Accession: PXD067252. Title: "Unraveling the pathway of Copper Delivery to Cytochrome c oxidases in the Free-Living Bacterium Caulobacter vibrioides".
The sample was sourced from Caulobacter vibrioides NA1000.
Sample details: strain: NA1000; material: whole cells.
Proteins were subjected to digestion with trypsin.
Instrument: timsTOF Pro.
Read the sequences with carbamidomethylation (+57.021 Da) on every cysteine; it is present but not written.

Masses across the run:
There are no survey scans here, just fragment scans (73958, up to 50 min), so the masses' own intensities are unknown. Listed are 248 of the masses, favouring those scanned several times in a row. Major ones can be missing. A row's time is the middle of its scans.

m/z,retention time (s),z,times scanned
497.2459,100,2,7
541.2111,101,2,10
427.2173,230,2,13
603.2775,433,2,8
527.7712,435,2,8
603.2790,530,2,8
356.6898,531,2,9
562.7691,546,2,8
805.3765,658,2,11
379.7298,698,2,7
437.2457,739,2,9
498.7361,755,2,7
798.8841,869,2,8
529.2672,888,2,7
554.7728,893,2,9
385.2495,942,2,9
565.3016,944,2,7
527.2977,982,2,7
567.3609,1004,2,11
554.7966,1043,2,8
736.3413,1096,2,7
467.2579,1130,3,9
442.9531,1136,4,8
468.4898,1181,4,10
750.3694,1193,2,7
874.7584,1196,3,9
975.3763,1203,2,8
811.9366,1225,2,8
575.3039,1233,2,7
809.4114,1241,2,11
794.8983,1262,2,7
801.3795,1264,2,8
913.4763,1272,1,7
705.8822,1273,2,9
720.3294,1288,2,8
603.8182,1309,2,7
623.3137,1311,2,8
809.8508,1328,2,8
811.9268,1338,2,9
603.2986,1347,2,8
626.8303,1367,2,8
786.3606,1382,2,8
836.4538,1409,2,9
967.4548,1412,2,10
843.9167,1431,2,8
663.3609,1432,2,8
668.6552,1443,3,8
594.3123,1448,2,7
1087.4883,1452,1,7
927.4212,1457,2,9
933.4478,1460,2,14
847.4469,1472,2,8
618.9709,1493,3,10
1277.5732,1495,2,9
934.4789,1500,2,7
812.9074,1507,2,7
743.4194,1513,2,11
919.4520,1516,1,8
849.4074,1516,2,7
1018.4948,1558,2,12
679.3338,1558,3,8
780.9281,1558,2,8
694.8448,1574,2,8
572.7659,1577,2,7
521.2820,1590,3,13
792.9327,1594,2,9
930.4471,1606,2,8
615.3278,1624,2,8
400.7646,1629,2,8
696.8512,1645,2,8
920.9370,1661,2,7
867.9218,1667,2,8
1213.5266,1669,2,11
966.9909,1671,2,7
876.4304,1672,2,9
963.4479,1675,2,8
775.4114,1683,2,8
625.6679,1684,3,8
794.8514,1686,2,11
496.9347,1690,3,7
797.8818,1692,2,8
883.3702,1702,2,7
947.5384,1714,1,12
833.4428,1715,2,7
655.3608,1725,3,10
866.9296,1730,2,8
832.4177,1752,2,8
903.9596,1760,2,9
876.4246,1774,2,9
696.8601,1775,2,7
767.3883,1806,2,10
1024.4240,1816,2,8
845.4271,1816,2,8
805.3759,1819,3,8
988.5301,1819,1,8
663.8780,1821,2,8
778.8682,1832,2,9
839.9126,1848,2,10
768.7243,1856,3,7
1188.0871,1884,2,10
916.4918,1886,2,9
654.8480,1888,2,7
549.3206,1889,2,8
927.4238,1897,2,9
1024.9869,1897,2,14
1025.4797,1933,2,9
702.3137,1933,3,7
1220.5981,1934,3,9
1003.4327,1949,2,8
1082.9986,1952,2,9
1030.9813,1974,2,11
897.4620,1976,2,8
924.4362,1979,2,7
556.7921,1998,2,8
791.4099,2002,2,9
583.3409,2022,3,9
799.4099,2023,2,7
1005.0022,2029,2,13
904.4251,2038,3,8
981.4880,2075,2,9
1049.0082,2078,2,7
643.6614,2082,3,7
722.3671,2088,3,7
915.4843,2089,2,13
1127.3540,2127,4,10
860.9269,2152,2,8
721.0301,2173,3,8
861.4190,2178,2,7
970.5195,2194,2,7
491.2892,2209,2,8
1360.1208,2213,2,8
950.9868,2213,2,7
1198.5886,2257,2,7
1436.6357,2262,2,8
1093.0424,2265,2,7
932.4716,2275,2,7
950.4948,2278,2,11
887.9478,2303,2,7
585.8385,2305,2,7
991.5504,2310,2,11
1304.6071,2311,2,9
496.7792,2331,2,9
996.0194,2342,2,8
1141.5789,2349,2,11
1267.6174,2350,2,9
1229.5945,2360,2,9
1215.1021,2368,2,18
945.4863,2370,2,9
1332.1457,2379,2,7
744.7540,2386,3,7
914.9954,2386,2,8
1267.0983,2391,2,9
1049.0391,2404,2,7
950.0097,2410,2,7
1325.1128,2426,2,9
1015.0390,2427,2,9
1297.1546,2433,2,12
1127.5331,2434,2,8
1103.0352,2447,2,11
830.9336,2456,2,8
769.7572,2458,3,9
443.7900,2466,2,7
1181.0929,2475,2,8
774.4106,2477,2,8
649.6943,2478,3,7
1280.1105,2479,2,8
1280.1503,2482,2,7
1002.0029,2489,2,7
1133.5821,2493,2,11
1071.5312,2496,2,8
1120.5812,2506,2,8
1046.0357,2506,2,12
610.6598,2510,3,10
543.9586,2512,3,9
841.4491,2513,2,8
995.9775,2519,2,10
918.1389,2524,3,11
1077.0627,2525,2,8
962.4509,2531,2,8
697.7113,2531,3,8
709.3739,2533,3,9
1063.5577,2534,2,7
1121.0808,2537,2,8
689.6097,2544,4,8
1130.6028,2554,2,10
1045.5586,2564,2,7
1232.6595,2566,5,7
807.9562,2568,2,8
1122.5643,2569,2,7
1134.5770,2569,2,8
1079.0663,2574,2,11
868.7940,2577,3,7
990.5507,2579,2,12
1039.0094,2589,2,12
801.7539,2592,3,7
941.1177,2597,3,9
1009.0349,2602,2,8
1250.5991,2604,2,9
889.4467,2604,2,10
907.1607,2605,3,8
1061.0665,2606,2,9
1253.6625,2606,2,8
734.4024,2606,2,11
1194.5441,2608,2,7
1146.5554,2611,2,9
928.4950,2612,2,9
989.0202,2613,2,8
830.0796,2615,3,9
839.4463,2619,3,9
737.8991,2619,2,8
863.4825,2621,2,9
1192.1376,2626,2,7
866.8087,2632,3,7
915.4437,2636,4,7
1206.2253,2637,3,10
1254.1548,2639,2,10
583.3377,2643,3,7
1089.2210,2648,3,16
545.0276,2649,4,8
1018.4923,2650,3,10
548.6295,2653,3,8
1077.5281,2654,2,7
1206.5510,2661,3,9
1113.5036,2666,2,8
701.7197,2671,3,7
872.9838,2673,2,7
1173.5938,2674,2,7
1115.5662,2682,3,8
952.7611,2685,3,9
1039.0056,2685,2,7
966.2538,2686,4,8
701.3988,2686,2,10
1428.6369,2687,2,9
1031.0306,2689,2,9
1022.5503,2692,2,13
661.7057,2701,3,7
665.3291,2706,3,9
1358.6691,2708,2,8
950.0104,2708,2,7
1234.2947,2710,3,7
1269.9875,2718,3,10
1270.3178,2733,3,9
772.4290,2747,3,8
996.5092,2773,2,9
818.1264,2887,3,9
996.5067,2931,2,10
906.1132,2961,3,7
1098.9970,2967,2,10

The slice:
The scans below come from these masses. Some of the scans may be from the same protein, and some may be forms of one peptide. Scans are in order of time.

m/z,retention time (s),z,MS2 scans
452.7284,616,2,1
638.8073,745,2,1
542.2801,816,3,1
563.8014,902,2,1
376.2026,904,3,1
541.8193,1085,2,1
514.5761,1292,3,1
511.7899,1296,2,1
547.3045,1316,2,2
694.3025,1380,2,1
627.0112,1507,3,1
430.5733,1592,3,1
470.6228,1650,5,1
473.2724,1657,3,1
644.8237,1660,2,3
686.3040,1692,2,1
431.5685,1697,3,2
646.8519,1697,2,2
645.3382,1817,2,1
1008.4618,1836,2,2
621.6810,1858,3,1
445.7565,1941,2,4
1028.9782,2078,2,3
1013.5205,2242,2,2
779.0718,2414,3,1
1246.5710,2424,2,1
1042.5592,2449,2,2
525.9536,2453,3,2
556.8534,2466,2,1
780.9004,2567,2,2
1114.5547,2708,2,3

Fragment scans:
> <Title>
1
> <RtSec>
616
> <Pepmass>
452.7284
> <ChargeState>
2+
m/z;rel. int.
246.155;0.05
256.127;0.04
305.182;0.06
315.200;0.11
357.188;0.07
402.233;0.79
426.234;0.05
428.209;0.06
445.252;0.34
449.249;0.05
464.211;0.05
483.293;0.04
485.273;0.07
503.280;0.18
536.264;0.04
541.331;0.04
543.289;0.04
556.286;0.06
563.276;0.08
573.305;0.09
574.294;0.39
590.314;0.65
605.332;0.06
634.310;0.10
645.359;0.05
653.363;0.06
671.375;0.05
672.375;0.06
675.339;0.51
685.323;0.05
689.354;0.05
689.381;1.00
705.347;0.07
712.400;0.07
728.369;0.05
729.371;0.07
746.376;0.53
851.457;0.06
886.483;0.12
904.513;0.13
Top hit: SAATEAQAR
Confidence: 99%
From: Bcr/CflA family efflux transporter (CCNA_01288, A0A0H3C6Z2)
What each peak is: 246.155 (y2); 445.252 (y4); 574.294 (y5); 675.339 (y6); 746.376 (y7); 357.188 (y3-NH3); 556.286 (y5-H2O); 728.369 (y7-H2O)
Probable second peptide in the scan: SKVSTPASK, charge 2, m/z 452.76; its peaks: 305.182 (y3); 315.200 (b3); 402.233 (b4); 503.280 (b5); 590.314 (y6); 689.381 (y7)

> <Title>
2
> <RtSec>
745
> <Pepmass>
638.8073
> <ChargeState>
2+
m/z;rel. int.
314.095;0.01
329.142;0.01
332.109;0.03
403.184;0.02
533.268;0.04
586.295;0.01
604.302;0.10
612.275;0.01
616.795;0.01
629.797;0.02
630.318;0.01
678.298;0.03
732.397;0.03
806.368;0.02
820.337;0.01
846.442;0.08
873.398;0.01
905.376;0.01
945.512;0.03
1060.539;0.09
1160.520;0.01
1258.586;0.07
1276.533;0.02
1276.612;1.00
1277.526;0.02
Top hit: SEDVNKAETAGR
Confidence: 99%
From: Transporter, major facilitator superfamily (CCNA_00339, A0A0H3C6K2)
What each peak is: 533.268 (y5); 604.302 (y6); 732.397 (y7); 846.442 (y8); 945.512 (y9); 1060.539 (y10); 332.109 (b3); 873.398 (b8); 586.295 (y6-H2O); 314.095 (b3-H2O); 1276.612 (prec)

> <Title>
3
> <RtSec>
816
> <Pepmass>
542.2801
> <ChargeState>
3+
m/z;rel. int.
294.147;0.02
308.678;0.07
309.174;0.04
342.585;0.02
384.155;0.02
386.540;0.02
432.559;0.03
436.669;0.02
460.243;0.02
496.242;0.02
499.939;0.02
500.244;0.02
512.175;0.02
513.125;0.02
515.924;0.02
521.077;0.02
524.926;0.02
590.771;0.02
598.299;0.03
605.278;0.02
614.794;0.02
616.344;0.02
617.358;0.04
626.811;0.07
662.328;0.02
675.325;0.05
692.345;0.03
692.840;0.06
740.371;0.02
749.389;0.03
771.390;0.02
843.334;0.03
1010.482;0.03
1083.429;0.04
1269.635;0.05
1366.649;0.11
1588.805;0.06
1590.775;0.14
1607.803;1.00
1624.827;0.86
Top hit: QLNGGRPGGGDEGVRR
Confidence: 90%
From: Cell development regulator SpmY (spmY, A0A0H3C7R4)
What each peak is: 616.344 (y5); 308.678 (y5²⁺); 500.244 (y10²⁺); 1269.635 (y13); 692.345 (y14²⁺); 771.390 (y7-NH3); 598.299 (y12-NH3²⁺); 626.811 (y13-NH3²⁺); 1366.649 (y14-NH3); 740.371 (y15-NH3²⁺); 496.242 (b11-H2O²⁺); 692.840 (y14²⁺ M+1)

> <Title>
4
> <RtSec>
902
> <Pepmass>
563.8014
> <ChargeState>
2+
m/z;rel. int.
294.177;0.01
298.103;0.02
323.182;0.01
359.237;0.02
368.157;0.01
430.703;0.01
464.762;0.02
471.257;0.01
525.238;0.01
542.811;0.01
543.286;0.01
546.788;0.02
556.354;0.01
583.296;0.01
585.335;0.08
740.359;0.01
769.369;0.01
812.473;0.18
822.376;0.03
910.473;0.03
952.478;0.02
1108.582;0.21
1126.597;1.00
Top hit: QADARPEAIR
Confidence: 90%
From: tRNA modification GTPase MnmE (mnmE, B8GW34)
What each peak is: 359.237 (y3); 585.335 (y5); 812.473 (y7); 952.478 (b9); 471.257 (y4-NH3); 910.473 (y8-NH3); 298.103 (b3-NH3); 368.157 (b4-H2O); 525.238 (b5-NH3); 822.376 (b8-NH3); 1126.597 (prec)

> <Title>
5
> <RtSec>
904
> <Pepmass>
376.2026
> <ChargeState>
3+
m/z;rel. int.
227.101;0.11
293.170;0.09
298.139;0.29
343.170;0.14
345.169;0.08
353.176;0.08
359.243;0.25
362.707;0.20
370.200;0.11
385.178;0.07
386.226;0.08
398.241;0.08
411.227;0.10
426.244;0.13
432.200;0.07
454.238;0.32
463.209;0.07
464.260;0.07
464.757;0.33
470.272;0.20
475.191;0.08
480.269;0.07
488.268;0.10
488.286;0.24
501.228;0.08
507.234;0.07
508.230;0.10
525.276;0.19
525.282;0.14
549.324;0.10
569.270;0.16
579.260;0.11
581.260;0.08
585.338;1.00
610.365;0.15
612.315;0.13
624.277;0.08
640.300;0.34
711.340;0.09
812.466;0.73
The same neutral mass as scan 4, in a different charge state and at about the same time. The peaks in common include that scan's y3, y5 and y7.
Top hit: QADARPEAIR
Confidence: 98%
From: tRNA modification GTPase MnmE (mnmE, B8GW34)
What each peak is: 359.243 (y3); 488.286 (y4); 585.338 (y5); 293.170 (y5²⁺); 812.466 (y7); 464.260 (y8²⁺); 470.272 (y4-H2O); 362.707 (y6-NH3²⁺); 370.200 (prec-H2O³⁺); 298.139 (int PEA); 411.227 (int PEAI)

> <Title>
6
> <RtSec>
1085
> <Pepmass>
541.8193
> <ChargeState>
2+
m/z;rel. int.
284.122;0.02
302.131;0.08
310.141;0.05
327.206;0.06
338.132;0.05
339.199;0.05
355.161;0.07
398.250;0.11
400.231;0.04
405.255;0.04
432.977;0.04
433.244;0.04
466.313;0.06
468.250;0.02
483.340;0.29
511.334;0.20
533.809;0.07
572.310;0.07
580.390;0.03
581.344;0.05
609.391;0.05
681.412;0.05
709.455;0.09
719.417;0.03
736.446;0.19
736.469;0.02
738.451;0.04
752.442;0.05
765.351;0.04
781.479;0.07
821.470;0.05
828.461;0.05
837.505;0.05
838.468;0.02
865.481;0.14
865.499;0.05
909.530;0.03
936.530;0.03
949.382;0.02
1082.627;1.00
Top hit: RVAALPQEAK
Confidence: 99%
From: Stalk-specific protein X (stpX, A0A0H3C927)
What each peak is: 572.310 (y5); 398.250 (b4); 511.334 (b5); 736.446 (b7); 865.481 (b8); 433.244 (b8²⁺); 936.530 (b9); 719.417 (b7-NH3); 483.340 (a5); 1082.627 (prec); 355.161 (int PQE)

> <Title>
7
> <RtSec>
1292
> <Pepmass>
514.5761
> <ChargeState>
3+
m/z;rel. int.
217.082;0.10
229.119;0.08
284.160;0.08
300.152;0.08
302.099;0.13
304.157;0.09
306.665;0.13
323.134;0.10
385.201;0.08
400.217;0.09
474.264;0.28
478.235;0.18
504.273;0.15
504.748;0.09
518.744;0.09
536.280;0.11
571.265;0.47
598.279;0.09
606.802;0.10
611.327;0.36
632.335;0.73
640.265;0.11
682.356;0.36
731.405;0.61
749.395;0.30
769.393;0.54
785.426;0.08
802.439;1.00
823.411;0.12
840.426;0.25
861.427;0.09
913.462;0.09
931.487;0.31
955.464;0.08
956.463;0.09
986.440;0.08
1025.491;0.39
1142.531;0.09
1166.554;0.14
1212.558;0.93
Top hit: TDIADADASAHVAER
Confidence: 99%
From: tRNA modification GTPase MnmE (mnmE, B8GW34)
What each peak is: 304.157 (y2); 474.264 (y4); 611.327 (y5); 682.356 (y6); 769.393 (y7); 385.201 (y7²⁺); 840.426 (y8); 955.464 (y9); 478.235 (y9²⁺); 571.265 (y11²⁺); 1212.558 (y12); 217.082 (b2); 823.411 (y8-NH3); 504.748 (y10-H2O²⁺); 598.279 (y12-NH3²⁺); 229.119 (int DI); 302.099 (int DAD); 956.463 (y9 M+1)

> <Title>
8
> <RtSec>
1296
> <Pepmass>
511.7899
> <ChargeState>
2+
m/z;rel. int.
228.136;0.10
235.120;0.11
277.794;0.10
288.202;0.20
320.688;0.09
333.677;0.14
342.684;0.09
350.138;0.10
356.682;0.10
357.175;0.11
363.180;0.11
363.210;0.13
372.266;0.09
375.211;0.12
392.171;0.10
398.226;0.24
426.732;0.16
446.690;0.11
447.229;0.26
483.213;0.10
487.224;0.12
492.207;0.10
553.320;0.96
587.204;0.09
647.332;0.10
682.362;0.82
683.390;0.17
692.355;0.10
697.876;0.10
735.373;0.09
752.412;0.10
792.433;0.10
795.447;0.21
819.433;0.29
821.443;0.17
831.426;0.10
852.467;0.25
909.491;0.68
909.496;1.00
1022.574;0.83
Top hit: LGGLEHQLR
Confidence: 99%
From: TonB-dependent receptor (CCNA_01585, A0A0H3C7T0)
What each peak is: 288.202 (y2); 553.320 (y4); 682.362 (y5); 795.447 (y6); 398.226 (y6²⁺); 852.467 (y7); 426.732 (y7²⁺); 909.491 (y8); 228.136 (b3); 735.373 (b7); 831.426 (b8-NH3); 1022.574 (prec); 357.175 (int GGLE)

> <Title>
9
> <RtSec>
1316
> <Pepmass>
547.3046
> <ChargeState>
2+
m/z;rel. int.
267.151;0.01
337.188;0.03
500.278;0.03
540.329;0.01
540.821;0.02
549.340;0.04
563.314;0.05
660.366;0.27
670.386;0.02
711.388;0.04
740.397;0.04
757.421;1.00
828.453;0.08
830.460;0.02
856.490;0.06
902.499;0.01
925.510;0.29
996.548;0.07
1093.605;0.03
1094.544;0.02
Top hit: PAPAPPSVTTR
Confidence: 99%
From: PerM-family permease (CCNA_00087, A0A0H3C5X4)
What each peak is: 563.314 (y5); 660.366 (y6); 757.421 (y7); 828.453 (y8); 925.510 (y9); 996.548 (y10); 337.188 (b4); 740.397 (y7-NH3); 1093.605 (prec)

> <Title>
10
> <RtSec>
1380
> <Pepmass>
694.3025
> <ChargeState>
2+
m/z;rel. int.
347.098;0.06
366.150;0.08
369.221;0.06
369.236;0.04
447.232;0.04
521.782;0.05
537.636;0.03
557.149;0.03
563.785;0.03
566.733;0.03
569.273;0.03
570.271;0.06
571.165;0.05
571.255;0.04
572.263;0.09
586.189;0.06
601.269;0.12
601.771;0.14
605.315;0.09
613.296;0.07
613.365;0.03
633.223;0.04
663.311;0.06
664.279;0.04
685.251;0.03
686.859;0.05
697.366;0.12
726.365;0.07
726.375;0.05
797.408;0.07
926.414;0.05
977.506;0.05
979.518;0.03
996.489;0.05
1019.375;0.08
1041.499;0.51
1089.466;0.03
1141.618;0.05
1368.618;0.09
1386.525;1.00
Top hit: GECPM(ox)ALDEPPR
Confidence: 99%
From: Glutathione S-transferase (CCNA_02569, A0A0H3CA44)
What each peak is: 369.221 (y3); 613.296 (y5); 726.375 (y6); 797.408 (y7); 1041.499 (y9); 601.269 (y10²⁺); 347.098 (b3); 1019.375 (b9); 977.506 (y9-CH4SO); 569.273 (y10-CH4SO²⁺); 601.771 (y10²⁺ M+1)

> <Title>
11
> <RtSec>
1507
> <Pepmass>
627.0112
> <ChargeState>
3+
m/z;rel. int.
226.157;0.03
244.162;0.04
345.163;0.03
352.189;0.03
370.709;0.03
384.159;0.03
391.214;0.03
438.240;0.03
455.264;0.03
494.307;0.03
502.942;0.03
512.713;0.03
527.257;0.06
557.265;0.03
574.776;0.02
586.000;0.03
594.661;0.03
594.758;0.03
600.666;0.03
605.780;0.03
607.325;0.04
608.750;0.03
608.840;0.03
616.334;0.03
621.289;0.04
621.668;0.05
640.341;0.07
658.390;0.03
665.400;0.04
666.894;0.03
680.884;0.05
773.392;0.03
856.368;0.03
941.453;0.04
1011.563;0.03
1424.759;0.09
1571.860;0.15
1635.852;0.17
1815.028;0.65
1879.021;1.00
Top hit: RPDGTLVTAM(ox)RPIPNPK
Confidence: 90%
From: Stalk-specific protein X (stpX, A0A0H3C927)
What each peak is: 244.162 (y2); 455.264 (y4); 665.400 (y6); 527.257 (b5); 640.341 (b6); 1424.759 (b13); 1635.852 (b15); 226.157 (y2-H2O); 438.240 (y4-NH3); 1571.860 (b15-CH4SO); 1879.021 (prec)

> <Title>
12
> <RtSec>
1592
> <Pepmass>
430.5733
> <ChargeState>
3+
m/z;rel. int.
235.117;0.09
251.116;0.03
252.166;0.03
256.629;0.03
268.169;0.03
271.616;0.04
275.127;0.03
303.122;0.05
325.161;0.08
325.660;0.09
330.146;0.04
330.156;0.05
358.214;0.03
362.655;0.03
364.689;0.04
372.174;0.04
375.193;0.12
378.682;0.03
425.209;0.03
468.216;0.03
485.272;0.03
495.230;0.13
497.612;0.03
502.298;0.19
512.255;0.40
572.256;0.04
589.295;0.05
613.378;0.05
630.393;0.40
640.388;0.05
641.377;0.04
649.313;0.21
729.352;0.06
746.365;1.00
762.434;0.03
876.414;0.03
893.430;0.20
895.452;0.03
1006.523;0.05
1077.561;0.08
Top hit: IVALFPHHAER
Confidence: 99%
From: PerM-family permease (CCNA_00087, A0A0H3C5X4)
What each peak is: 375.193 (y3); 512.255 (y4); 256.629 (y4²⁺); 649.313 (y5); 325.161 (y5²⁺); 746.365 (y6); 893.430 (y7); 1006.523 (y8); 1077.561 (y9); 495.230 (y4-NH3); 729.352 (y6-NH3); 364.689 (y6-H2O²⁺); 876.414 (y7-NH3); 235.117 (int PH); 372.174 (int PHH); 572.256 (int PHHAE)

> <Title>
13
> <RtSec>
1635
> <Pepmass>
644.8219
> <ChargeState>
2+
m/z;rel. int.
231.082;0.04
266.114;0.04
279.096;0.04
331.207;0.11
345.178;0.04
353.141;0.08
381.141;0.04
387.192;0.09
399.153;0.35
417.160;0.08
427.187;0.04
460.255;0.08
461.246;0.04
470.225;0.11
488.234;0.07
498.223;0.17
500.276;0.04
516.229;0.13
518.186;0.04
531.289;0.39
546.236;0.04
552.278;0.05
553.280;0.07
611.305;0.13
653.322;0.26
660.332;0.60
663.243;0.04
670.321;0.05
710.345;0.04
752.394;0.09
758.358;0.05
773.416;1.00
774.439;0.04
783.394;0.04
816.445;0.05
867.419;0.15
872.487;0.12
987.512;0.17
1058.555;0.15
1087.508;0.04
Top hit: ETADVIEAEGVR
Confidence: 99%
From: tRNA modification GTPase MnmE (mnmE, B8GW34)
What each peak is: 331.207 (y3); 460.255 (y4); 531.289 (y5); 660.332 (y6); 773.416 (y7); 872.487 (y8); 987.512 (y9); 1058.555 (y10); 417.160 (b4); 516.229 (b5); 758.358 (b7); 399.153 (b4-H2O); 498.223 (b5-H2O); 611.305 (b6-H2O); 488.234 (a5)

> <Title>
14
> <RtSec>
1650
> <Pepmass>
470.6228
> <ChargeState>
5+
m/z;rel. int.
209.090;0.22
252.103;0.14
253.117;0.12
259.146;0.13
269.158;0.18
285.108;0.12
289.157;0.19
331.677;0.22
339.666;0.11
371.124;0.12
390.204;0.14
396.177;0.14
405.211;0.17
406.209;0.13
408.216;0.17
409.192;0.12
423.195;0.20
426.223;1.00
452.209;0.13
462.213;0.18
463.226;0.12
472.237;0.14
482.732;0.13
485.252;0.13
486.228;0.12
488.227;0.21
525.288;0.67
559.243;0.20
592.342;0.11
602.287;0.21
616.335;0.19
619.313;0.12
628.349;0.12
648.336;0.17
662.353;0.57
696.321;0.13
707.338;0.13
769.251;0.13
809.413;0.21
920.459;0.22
Top hit: FEKPASYTGEDSVEFHVHGGR
Confidence: 90%
From: tRNA modification GTPase MnmE (mnmE, B8GW34)
What each peak is: 289.157 (y3); 426.223 (y4); 525.288 (y5); 662.353 (y6); 331.677 (y6²⁺); 809.413 (y7); 405.211 (b3); 409.192 (y4-NH3); 920.459 (y8-H2O); 482.732 (b9-NH3²⁺)

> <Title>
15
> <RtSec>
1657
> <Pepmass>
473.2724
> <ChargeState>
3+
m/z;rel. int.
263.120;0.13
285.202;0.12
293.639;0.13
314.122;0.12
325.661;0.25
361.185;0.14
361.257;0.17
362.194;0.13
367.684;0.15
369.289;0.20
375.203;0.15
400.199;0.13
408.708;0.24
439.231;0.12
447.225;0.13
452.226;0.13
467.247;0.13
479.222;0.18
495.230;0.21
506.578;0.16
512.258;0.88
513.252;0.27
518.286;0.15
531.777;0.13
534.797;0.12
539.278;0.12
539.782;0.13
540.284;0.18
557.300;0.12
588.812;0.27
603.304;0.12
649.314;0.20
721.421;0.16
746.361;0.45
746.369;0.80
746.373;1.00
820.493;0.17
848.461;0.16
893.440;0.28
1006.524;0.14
Relative to scan 12, the neutral mass is about 128.10 Da heavier. Recurring here: that scan's y3, y4, y5, y6, y7 and y8.
Top hit: KIVALFPHHAER
Confidence: 99%
From: PerM-family permease (CCNA_00087, A0A0H3C5X4)
What each peak is: 375.203 (y3); 512.258 (y4); 649.314 (y5); 746.369 (y6); 893.440 (y7); 447.225 (y7²⁺); 1006.524 (y8); 539.278 (y9²⁺); 588.812 (y10²⁺); 495.230 (y4-NH3); 539.782 (y9²⁺ M+1)

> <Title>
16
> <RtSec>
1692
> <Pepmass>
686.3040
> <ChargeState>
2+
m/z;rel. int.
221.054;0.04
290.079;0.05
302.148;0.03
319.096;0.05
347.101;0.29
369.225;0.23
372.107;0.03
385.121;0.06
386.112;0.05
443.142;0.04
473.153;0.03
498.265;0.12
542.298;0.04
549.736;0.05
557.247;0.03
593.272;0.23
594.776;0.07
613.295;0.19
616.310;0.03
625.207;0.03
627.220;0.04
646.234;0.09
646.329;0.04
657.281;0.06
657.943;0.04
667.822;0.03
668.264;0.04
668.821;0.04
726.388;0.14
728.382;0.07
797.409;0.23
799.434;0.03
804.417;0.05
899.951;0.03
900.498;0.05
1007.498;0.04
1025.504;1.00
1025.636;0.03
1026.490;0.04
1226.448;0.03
Relative to scan 10, the neutral mass is about 16.00 Da lighter. Shared peaks include that scan's b3, y3, y5, y6 and y7. Shifted by that mass, divided by the ion's charge: scan 10's y9 to 1025.504, y10²⁺ to 593.272.
Top hit: GECPMALDEPPR
Confidence: 99%
From: Glutathione S-transferase (CCNA_02569, A0A0H3CA44)
What each peak is: 369.225 (y3); 498.265 (y4); 613.295 (y5); 726.388 (y6); 797.409 (y7); 1025.504 (y9); 593.272 (y10²⁺); 347.101 (b3); 646.234 (b6); 1007.498 (y9-H2O); 290.079 (int EC)

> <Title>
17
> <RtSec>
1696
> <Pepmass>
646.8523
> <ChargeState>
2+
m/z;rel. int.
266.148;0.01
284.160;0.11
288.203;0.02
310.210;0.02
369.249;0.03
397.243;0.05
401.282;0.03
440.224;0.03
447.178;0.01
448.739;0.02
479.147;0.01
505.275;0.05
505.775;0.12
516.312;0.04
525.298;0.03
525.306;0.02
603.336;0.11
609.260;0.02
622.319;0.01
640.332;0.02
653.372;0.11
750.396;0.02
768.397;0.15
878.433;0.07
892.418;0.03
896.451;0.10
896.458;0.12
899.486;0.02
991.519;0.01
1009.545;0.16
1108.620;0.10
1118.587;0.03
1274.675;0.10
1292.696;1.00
Top hit: SPVLQDHDLIR
Confidence: 99%
From: Cell development regulator SpmY (spmY, A0A0H3C7R4)
What each peak is: 288.203 (y2); 401.282 (y3); 516.312 (y4); 653.372 (y5); 768.397 (y6); 896.458 (y7); 448.739 (y7²⁺); 1009.545 (y8); 505.275 (y8²⁺); 1108.620 (y9); 603.336 (y10²⁺); 284.160 (b3); 397.243 (b4); 525.306 (b5); 640.332 (b6); 892.418 (b8); 1118.587 (b10); 750.396 (y6-H2O); 878.433 (y7-H2O); 440.224 (y7-NH3²⁺); 991.519 (y8-H2O); 266.148 (b3-H2O); 622.319 (b6-H2O); 369.249 (a4); 1292.696 (prec); 310.210 (int PVL)

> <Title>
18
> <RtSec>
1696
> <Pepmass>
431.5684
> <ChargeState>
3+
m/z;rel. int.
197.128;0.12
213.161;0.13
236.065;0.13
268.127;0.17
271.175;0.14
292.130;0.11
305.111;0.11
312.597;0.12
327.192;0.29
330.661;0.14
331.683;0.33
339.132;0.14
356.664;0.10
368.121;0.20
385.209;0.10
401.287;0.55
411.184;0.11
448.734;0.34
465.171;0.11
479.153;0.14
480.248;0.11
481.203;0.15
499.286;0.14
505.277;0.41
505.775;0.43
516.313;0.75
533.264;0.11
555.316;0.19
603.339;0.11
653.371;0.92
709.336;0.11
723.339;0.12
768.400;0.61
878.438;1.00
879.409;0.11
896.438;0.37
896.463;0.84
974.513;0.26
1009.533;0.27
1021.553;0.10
Same neutral mass as scan 17, at another charge and at about the same time. Recurring here: scan 17's y4, y5, y6, y7, y7²⁺, y8, y8²⁺ and y10²⁺.
Top hit: SPVLQDHDLIR
Confidence: 99%
From: Cell development regulator SpmY (spmY, A0A0H3C7R4)
What each peak is: 401.287 (y3); 516.313 (y4); 653.371 (y5); 327.192 (y5²⁺); 768.400 (y6); 896.463 (y7); 448.734 (y7²⁺); 1009.533 (y8); 505.277 (y8²⁺); 603.339 (y10²⁺); 271.175 (y2-NH3); 499.286 (y4-NH3); 878.438 (y7-H2O); 197.128 (int PV); 213.161 (int VL); 368.121 (int DHD); 481.203 (int DHDL); 505.775 (y8²⁺ M+1)

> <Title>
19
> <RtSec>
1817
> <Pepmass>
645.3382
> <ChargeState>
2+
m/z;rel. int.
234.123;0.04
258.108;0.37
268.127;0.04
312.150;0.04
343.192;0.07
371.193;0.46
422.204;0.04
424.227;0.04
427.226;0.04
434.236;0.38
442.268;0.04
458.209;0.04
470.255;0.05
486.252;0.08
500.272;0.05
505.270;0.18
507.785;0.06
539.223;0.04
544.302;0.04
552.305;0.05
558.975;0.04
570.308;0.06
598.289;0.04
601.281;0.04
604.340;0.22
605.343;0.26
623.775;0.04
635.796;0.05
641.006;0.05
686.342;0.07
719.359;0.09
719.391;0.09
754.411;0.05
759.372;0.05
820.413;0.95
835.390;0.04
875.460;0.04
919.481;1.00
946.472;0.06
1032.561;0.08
Top hit: DAAIVTDVAGTTR
Confidence: 99%
From: tRNA modification GTPase MnmE (mnmE, B8GW34)
What each peak is: 434.236 (y4); 505.270 (y5); 604.340 (y6); 719.359 (y7); 820.413 (y8); 919.481 (y9); 1032.561 (y10); 552.305 (y11²⁺); 258.108 (b3); 371.193 (b4); 470.255 (b5); 686.342 (b7); 507.785 (y10-H2O²⁺); 442.268 (a5)

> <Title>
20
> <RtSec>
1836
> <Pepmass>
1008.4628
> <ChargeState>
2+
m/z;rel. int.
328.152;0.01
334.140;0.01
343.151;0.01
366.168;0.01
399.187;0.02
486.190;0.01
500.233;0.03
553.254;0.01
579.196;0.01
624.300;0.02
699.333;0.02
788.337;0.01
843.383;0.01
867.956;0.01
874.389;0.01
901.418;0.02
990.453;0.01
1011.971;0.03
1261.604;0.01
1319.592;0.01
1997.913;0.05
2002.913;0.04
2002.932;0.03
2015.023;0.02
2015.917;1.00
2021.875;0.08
Top hit: APTETAQGSGELSYGSFDAK
Confidence: 90%
From: TonB-dependent receptor (CCNA_01585, A0A0H3C7T0)
What each peak is: 624.300 (y6); 874.389 (y8); 399.187 (b4); 500.233 (b5); 699.333 (b7); 843.383 (b9); 553.254 (b6-H2O); 2015.917 (prec)

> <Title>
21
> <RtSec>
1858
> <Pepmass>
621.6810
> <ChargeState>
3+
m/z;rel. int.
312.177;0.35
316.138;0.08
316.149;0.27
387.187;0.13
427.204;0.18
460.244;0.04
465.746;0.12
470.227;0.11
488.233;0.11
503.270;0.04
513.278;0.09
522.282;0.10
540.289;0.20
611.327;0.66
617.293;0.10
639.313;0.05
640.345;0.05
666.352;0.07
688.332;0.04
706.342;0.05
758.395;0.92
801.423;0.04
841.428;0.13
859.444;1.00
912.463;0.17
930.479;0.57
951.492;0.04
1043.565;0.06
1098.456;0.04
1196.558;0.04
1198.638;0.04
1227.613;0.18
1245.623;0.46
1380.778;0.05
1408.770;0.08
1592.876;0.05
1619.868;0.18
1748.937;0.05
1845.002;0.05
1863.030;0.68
Compared with scan 11, this peptide measures about 15.99 Da lighter. The peaks in common include scan 11's b6. Moved by the same mass: that scan's b13 to 1408.770, b15 to 1619.868.
Top hit: RPDGTLVTAMRPIPNPK
Confidence: 90%
From: Stalk-specific protein X (stpX, A0A0H3C927)
What each peak is: 640.345 (b6); 1198.638 (b11); 1408.770 (b13); 1619.868 (b15); 1592.876 (y15-NH3); 801.423 (b15-H2O²⁺); 1380.778 (a13); 1863.030 (prec)

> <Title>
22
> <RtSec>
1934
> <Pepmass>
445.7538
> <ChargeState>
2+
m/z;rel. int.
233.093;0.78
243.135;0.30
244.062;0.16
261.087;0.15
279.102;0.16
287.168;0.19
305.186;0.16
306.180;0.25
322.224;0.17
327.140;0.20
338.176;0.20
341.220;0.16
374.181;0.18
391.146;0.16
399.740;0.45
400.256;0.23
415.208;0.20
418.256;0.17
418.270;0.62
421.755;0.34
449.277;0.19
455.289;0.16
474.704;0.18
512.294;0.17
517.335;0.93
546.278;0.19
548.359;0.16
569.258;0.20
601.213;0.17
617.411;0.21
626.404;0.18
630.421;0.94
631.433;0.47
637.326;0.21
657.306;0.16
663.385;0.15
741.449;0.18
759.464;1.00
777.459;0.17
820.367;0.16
Top hit: MELVIGTK
Confidence: 99%
From: Glutathione S-transferase (CCNA_02569, A0A0H3CA44)
What each peak is: 305.186 (y3); 418.270 (y4); 517.335 (y5); 630.421 (y6); 759.464 (y7); 261.087 (b2); 374.181 (b3); 287.168 (y3-H2O); 400.256 (y4-H2O); 741.449 (y7-H2O); 233.093 (a2); 243.135 (int EL); 455.289 (int ELVI)

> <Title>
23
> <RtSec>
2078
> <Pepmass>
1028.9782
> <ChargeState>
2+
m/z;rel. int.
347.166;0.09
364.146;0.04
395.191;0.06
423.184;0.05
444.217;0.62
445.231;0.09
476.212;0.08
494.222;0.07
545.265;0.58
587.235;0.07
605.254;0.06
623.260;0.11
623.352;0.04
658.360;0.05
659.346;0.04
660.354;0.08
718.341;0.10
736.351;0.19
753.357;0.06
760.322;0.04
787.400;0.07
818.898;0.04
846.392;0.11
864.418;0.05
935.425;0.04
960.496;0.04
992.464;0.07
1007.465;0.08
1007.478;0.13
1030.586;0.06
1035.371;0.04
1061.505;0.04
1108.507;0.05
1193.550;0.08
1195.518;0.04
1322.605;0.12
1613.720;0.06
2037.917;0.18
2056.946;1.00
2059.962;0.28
Top hit: TSAYAELQGEGYEITPN(deam)GR
Confidence: 90%
From: Stalk-specific protein X (stpX, A0A0H3C927)
What each peak is: 347.166 (y3); 444.217 (y4); 545.265 (y5); 658.360 (y6); 787.400 (y7); 1007.478 (y9); 1193.550 (y11); 423.184 (b4); 494.222 (b5); 623.260 (b6); 736.351 (b7); 864.418 (b8); 1613.720 (b15); 476.212 (b5-H2O); 605.254 (b6-H2O); 718.341 (b7-H2O); 846.392 (b8-H2O); 395.191 (a4); 2056.946 (prec); 364.146 (int YAE)

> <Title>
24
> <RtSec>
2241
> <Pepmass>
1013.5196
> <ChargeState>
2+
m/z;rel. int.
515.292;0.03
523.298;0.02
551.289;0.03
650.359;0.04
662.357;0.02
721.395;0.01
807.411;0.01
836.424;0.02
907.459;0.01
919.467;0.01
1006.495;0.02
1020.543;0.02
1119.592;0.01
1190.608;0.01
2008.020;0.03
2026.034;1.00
Top hit: AALASHVADALSGAEFPAATR
Confidence: 90%
From: tRNA modification GTPase MnmE (mnmE, B8GW34)
What each peak is: 515.292 (y5); 662.357 (y6); 919.467 (y9); 1006.495 (y10); 1119.592 (y11); 1190.608 (y12); 551.289 (b6); 650.359 (b7); 721.395 (b8); 836.424 (b9); 907.459 (b10); 1020.543 (b11); 523.298 (a6); 2026.034 (prec)

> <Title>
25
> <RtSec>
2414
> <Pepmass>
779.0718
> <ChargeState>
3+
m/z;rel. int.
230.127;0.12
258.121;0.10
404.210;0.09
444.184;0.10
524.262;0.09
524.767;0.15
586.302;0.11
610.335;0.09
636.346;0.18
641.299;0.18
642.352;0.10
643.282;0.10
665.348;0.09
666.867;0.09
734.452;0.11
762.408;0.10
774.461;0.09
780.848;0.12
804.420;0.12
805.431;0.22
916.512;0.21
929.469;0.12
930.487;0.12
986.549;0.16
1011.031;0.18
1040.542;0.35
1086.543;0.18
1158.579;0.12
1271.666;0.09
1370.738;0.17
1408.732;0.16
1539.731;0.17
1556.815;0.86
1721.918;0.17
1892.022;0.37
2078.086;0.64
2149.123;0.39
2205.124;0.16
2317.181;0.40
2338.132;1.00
Top hit: WAGEGLTVLHIAGTSAEGPEALR
Confidence: 90%
From: tRNA modification GTPase MnmE (mnmE, B8GW34)
What each peak is: 642.352 (y6); 929.469 (y9); 1158.579 (y12); 1271.666 (y13); 1408.732 (y14); 1721.918 (y17); 1892.022 (y19); 1011.031 (y20²⁺); 2078.086 (y21); 2149.123 (y22); 258.121 (b2); 444.184 (b4); 230.127 (a2)

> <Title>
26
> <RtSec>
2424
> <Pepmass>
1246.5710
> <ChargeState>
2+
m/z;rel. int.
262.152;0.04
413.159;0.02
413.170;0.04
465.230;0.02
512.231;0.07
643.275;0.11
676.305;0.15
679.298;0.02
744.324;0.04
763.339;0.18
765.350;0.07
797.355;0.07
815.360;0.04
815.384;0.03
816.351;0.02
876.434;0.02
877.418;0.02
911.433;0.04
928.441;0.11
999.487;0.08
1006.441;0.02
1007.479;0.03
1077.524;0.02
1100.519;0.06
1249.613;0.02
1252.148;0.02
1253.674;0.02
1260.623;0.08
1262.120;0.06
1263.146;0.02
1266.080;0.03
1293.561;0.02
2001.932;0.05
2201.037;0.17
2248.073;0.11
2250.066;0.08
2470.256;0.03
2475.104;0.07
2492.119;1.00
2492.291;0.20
Top hit: DEPAVMTALASNDTAEISPDAMSR
Confidence: 99%
From: Cell development regulator SpmY (spmY, A0A0H3C7R4)
What each peak is: 262.152 (y2); 676.305 (y6); 763.339 (y7); 876.434 (y8); 2248.073 (y22); 413.170 (b4); 512.231 (b5); 643.275 (b6); 744.324 (b7); 815.360 (b8); 928.441 (b9); 999.487 (b10); 797.355 (b8-H2O); 2492.119 (prec)

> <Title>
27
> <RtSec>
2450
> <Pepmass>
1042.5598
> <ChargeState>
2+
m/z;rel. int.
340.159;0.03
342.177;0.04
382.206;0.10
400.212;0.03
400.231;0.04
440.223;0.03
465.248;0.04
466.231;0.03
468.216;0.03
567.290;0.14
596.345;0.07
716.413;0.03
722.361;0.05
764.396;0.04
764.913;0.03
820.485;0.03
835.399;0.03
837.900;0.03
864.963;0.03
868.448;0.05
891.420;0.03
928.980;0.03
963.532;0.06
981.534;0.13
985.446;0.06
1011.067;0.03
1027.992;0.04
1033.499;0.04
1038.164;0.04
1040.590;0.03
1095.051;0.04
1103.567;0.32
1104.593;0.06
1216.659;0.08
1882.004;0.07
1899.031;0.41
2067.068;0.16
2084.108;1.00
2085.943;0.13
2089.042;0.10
Top hit: GQPGQVTLSLPATLGEM(ox)IQK
Confidence: 90%
From: Stalk-specific protein X (stpX, A0A0H3C927)
What each peak is: 1103.567 (y10); 1216.659 (y11); 1899.031 (y18); 340.159 (b4); 468.216 (b5); 567.290 (b6); 868.448 (b9); 981.534 (b10); 1882.004 (y18-NH3); 764.396 (b8-NH3); 963.532 (b10-H2O); 440.223 (a5); 2084.108 (prec); 382.206 (int PGQV)

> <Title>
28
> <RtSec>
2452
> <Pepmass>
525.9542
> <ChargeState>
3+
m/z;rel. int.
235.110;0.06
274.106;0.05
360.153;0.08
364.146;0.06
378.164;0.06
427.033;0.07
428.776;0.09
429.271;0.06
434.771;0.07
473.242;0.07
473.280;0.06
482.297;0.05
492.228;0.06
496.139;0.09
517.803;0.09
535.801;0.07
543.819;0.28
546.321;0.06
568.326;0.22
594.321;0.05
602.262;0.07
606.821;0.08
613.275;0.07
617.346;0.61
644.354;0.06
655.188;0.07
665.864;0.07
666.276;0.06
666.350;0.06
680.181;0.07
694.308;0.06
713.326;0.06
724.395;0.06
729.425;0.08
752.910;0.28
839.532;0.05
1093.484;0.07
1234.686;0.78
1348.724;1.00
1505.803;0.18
Top hit: AGVDFTELEVALRR
Confidence: 90%
From: Glutathione S-transferase (CCNA_02569, A0A0H3CA44)
What each peak is: 428.776 (y7²⁺); 543.819 (y9²⁺); 617.346 (y10²⁺); 1348.724 (y11); 724.395 (y12²⁺); 752.910 (y13²⁺); 665.864 (y11-H2O²⁺); 666.350 (y11-NH3²⁺); 360.153 (int FTE-H2O); 378.164 (int FTE)

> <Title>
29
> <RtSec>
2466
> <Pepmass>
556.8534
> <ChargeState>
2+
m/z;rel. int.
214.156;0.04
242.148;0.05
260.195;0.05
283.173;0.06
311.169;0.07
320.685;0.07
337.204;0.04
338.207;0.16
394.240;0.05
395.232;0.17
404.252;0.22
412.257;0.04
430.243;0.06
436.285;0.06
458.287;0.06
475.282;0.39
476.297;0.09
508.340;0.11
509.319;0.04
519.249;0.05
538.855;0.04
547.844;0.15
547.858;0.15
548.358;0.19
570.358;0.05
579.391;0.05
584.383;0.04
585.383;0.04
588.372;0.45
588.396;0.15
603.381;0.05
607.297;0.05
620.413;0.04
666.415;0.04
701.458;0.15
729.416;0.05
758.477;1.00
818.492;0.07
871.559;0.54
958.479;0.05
Top hit: QILGILAGSIK
Confidence: 99%
From: Transporter, major facilitator superfamily (CCNA_00339, A0A0H3C6K2)
What each peak is: 260.195 (y2); 404.252 (y4); 475.282 (y5); 588.372 (y6); 701.458 (y7); 758.477 (y8); 871.559 (y9); 436.285 (y9²⁺); 242.148 (b2); 412.257 (b4); 570.358 (y6-H2O); 338.207 (b3-NH3); 394.240 (b4-H2O); 395.232 (b4-NH3); 620.413 (b6-H2O); 214.156 (a2); 547.844 (prec-H2O²⁺)

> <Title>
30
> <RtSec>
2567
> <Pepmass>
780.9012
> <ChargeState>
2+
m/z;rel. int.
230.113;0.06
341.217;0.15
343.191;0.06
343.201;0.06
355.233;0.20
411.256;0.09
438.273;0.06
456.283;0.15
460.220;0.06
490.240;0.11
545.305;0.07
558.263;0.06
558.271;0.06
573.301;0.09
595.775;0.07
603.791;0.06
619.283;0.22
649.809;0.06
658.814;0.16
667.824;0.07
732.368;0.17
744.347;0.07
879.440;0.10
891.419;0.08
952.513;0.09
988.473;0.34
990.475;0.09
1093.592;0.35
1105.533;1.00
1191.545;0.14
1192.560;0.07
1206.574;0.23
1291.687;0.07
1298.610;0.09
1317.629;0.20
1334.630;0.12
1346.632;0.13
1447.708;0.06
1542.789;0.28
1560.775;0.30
Top hit: LLQTPEFLEWER
Confidence: 90%
From: Glutathione S-transferase (CCNA_02569, A0A0H3CA44)
What each peak is: 490.240 (y3); 619.283 (y4); 732.368 (y5); 879.440 (y6); 1105.533 (y8); 1206.574 (y9); 603.791 (y9²⁺); 1334.630 (y10); 667.824 (y10²⁺); 1447.708 (y11); 355.233 (b3); 456.283 (b4); 990.475 (y7-H2O); 1317.629 (y10-NH3); 658.814 (y10-H2O²⁺); 438.273 (b4-H2O); 230.113 (int QT)

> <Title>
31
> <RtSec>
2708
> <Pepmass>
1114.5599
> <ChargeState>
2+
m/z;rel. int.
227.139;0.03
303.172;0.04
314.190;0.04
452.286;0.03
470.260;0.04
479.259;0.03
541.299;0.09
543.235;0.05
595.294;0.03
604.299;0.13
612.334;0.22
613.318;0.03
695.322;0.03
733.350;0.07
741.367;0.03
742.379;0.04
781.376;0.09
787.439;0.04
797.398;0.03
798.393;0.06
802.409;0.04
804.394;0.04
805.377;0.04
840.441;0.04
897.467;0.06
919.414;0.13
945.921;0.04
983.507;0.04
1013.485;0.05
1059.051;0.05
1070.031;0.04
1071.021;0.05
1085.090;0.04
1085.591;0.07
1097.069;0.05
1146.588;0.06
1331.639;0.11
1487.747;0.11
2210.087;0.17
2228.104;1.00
Top hit: LDLAQAEGVADLIDAETEAQR
Confidence: 98%
From: tRNA modification GTPase MnmE (mnmE, B8GW34)
What each peak is: 303.172 (y2); 604.299 (y5); 733.350 (y6); 804.394 (y7); 919.414 (y8); 1331.639 (y12); 1487.747 (y14); 541.299 (b5); 612.334 (b6); 741.367 (b7); 798.393 (b8); 897.467 (b9); 781.376 (b8-NH3); 2228.104 (prec)

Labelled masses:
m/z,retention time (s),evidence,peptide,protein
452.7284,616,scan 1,SAATEAQAR,Bcr/CflA family efflux transporter (A0A0H3C6Z2)
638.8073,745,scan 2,SEDVNKAETAGR,"Transporter, major facilitator superfamily (A0A0H3C6K2)"
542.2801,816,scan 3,QLNGGRPGGGDEGVRR,spmY
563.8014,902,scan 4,QADARPEAIR,mnmE
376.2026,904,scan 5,QADARPEAIR,mnmE
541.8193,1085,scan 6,RVAALPQEAK,stpX
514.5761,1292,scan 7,TDIADADASAHVAER,mnmE
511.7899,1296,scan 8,LGGLEHQLR,TonB-dependent receptor (A0A0H3C7T0)
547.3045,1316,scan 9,PAPAPPSVTTR,PerM-family permease (A0A0H3C5X4)
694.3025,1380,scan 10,GECPM(ox)ALDEPPR,Glutathione S-transferase (A0A0H3CA44)
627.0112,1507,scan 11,RPDGTLVTAM(ox)RPIPNPK,stpX
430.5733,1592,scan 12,IVALFPHHAER,PerM-family permease (A0A0H3C5X4)
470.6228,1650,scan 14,FEKPASYTGEDSVEFHVHGGR,mnmE
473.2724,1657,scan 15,KIVALFPHHAER,PerM-family permease (A0A0H3C5X4)
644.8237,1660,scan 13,ETADVIEAEGVR,mnmE
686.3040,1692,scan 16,GECPMALDEPPR,Glutathione S-transferase (A0A0H3CA44)
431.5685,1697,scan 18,SPVLQDHDLIR,spmY
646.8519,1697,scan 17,SPVLQDHDLIR,spmY
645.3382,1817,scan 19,DAAIVTDVAGTTR,mnmE
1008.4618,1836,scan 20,APTETAQGSGELSYGSFDAK,TonB-dependent receptor (A0A0H3C7T0)
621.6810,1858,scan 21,RPDGTLVTAMRPIPNPK,stpX
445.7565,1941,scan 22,MELVIGTK,Glutathione S-transferase (A0A0H3CA44)
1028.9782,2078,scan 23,TSAYAELQGEGYEITPN(deam)GR,stpX
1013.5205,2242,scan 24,AALASHVADALSGAEFPAATR,mnmE
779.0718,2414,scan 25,WAGEGLTVLHIAGTSAEGPEALR,mnmE
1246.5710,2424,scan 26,DEPAVMTALASNDTAEISPDAMSR,spmY
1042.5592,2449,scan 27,GQPGQVTLSLPATLGEM(ox)IQK,stpX
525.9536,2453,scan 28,AGVDFTELEVALRR,Glutathione S-transferase (A0A0H3CA44)
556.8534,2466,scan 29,QILGILAGSIK,"Transporter, major facilitator superfamily (A0A0H3C6K2)"
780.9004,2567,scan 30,LLQTPEFLEWER,Glutathione S-transferase (A0A0H3CA44)
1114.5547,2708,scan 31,LDLAQAEGVADLIDAETEAQR,mnmE

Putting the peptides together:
- Scans 2 and 29: 2 peptides of Transporter, major facilitator superfamily (CCNA_00339, A0A0H3C6K2). These scans cover residues 7-18 and 42-52 of its 438 residues.
- Scans 3, 17, 18 and 26: 3 peptides of Cell development regulator SpmY (spmY, A0A0H3C7R4). These scans cover residues 93-103, 134-157 and 322-337 of its 361 residues.
- Scans 4, 5, 7, 13, 14, 19, 24, 25 and 31: 8 peptides of tRNA modification GTPase MnmE (mnmE, B8GW34). These scans cover residues 64-84, 117-137, 236-248, 272-283, 306-315 and 325-383 of its 446 residues.
- Scans 6, 11, 21, 23 and 27: 4 peptides of Stalk-specific protein X (stpX, A0A0H3C927). These scans cover residues 100-116, 227-246, 260-278 and 330-339 of its 642 residues.
- Scans 8 and 20: 2 peptides of TonB-dependent receptor (CCNA_01585, A0A0H3C7T0). These scans cover residues 164-183 and 350-358 of its 693 residues.
- Scans 9, 12 and 15: 3 peptides of PerM-family permease (CCNA_00087, A0A0H3C5X4). These scans cover residues 2-12 and 176-187 of its 369 residues.
- Scans 10, 16, 22, 28 and 30: 4 peptides of Glutathione S-transferase (CCNA_02569, A0A0H3CA44). These scans cover residues 1-8, 24-37, 110-121 and 193-204 of its 209 residues.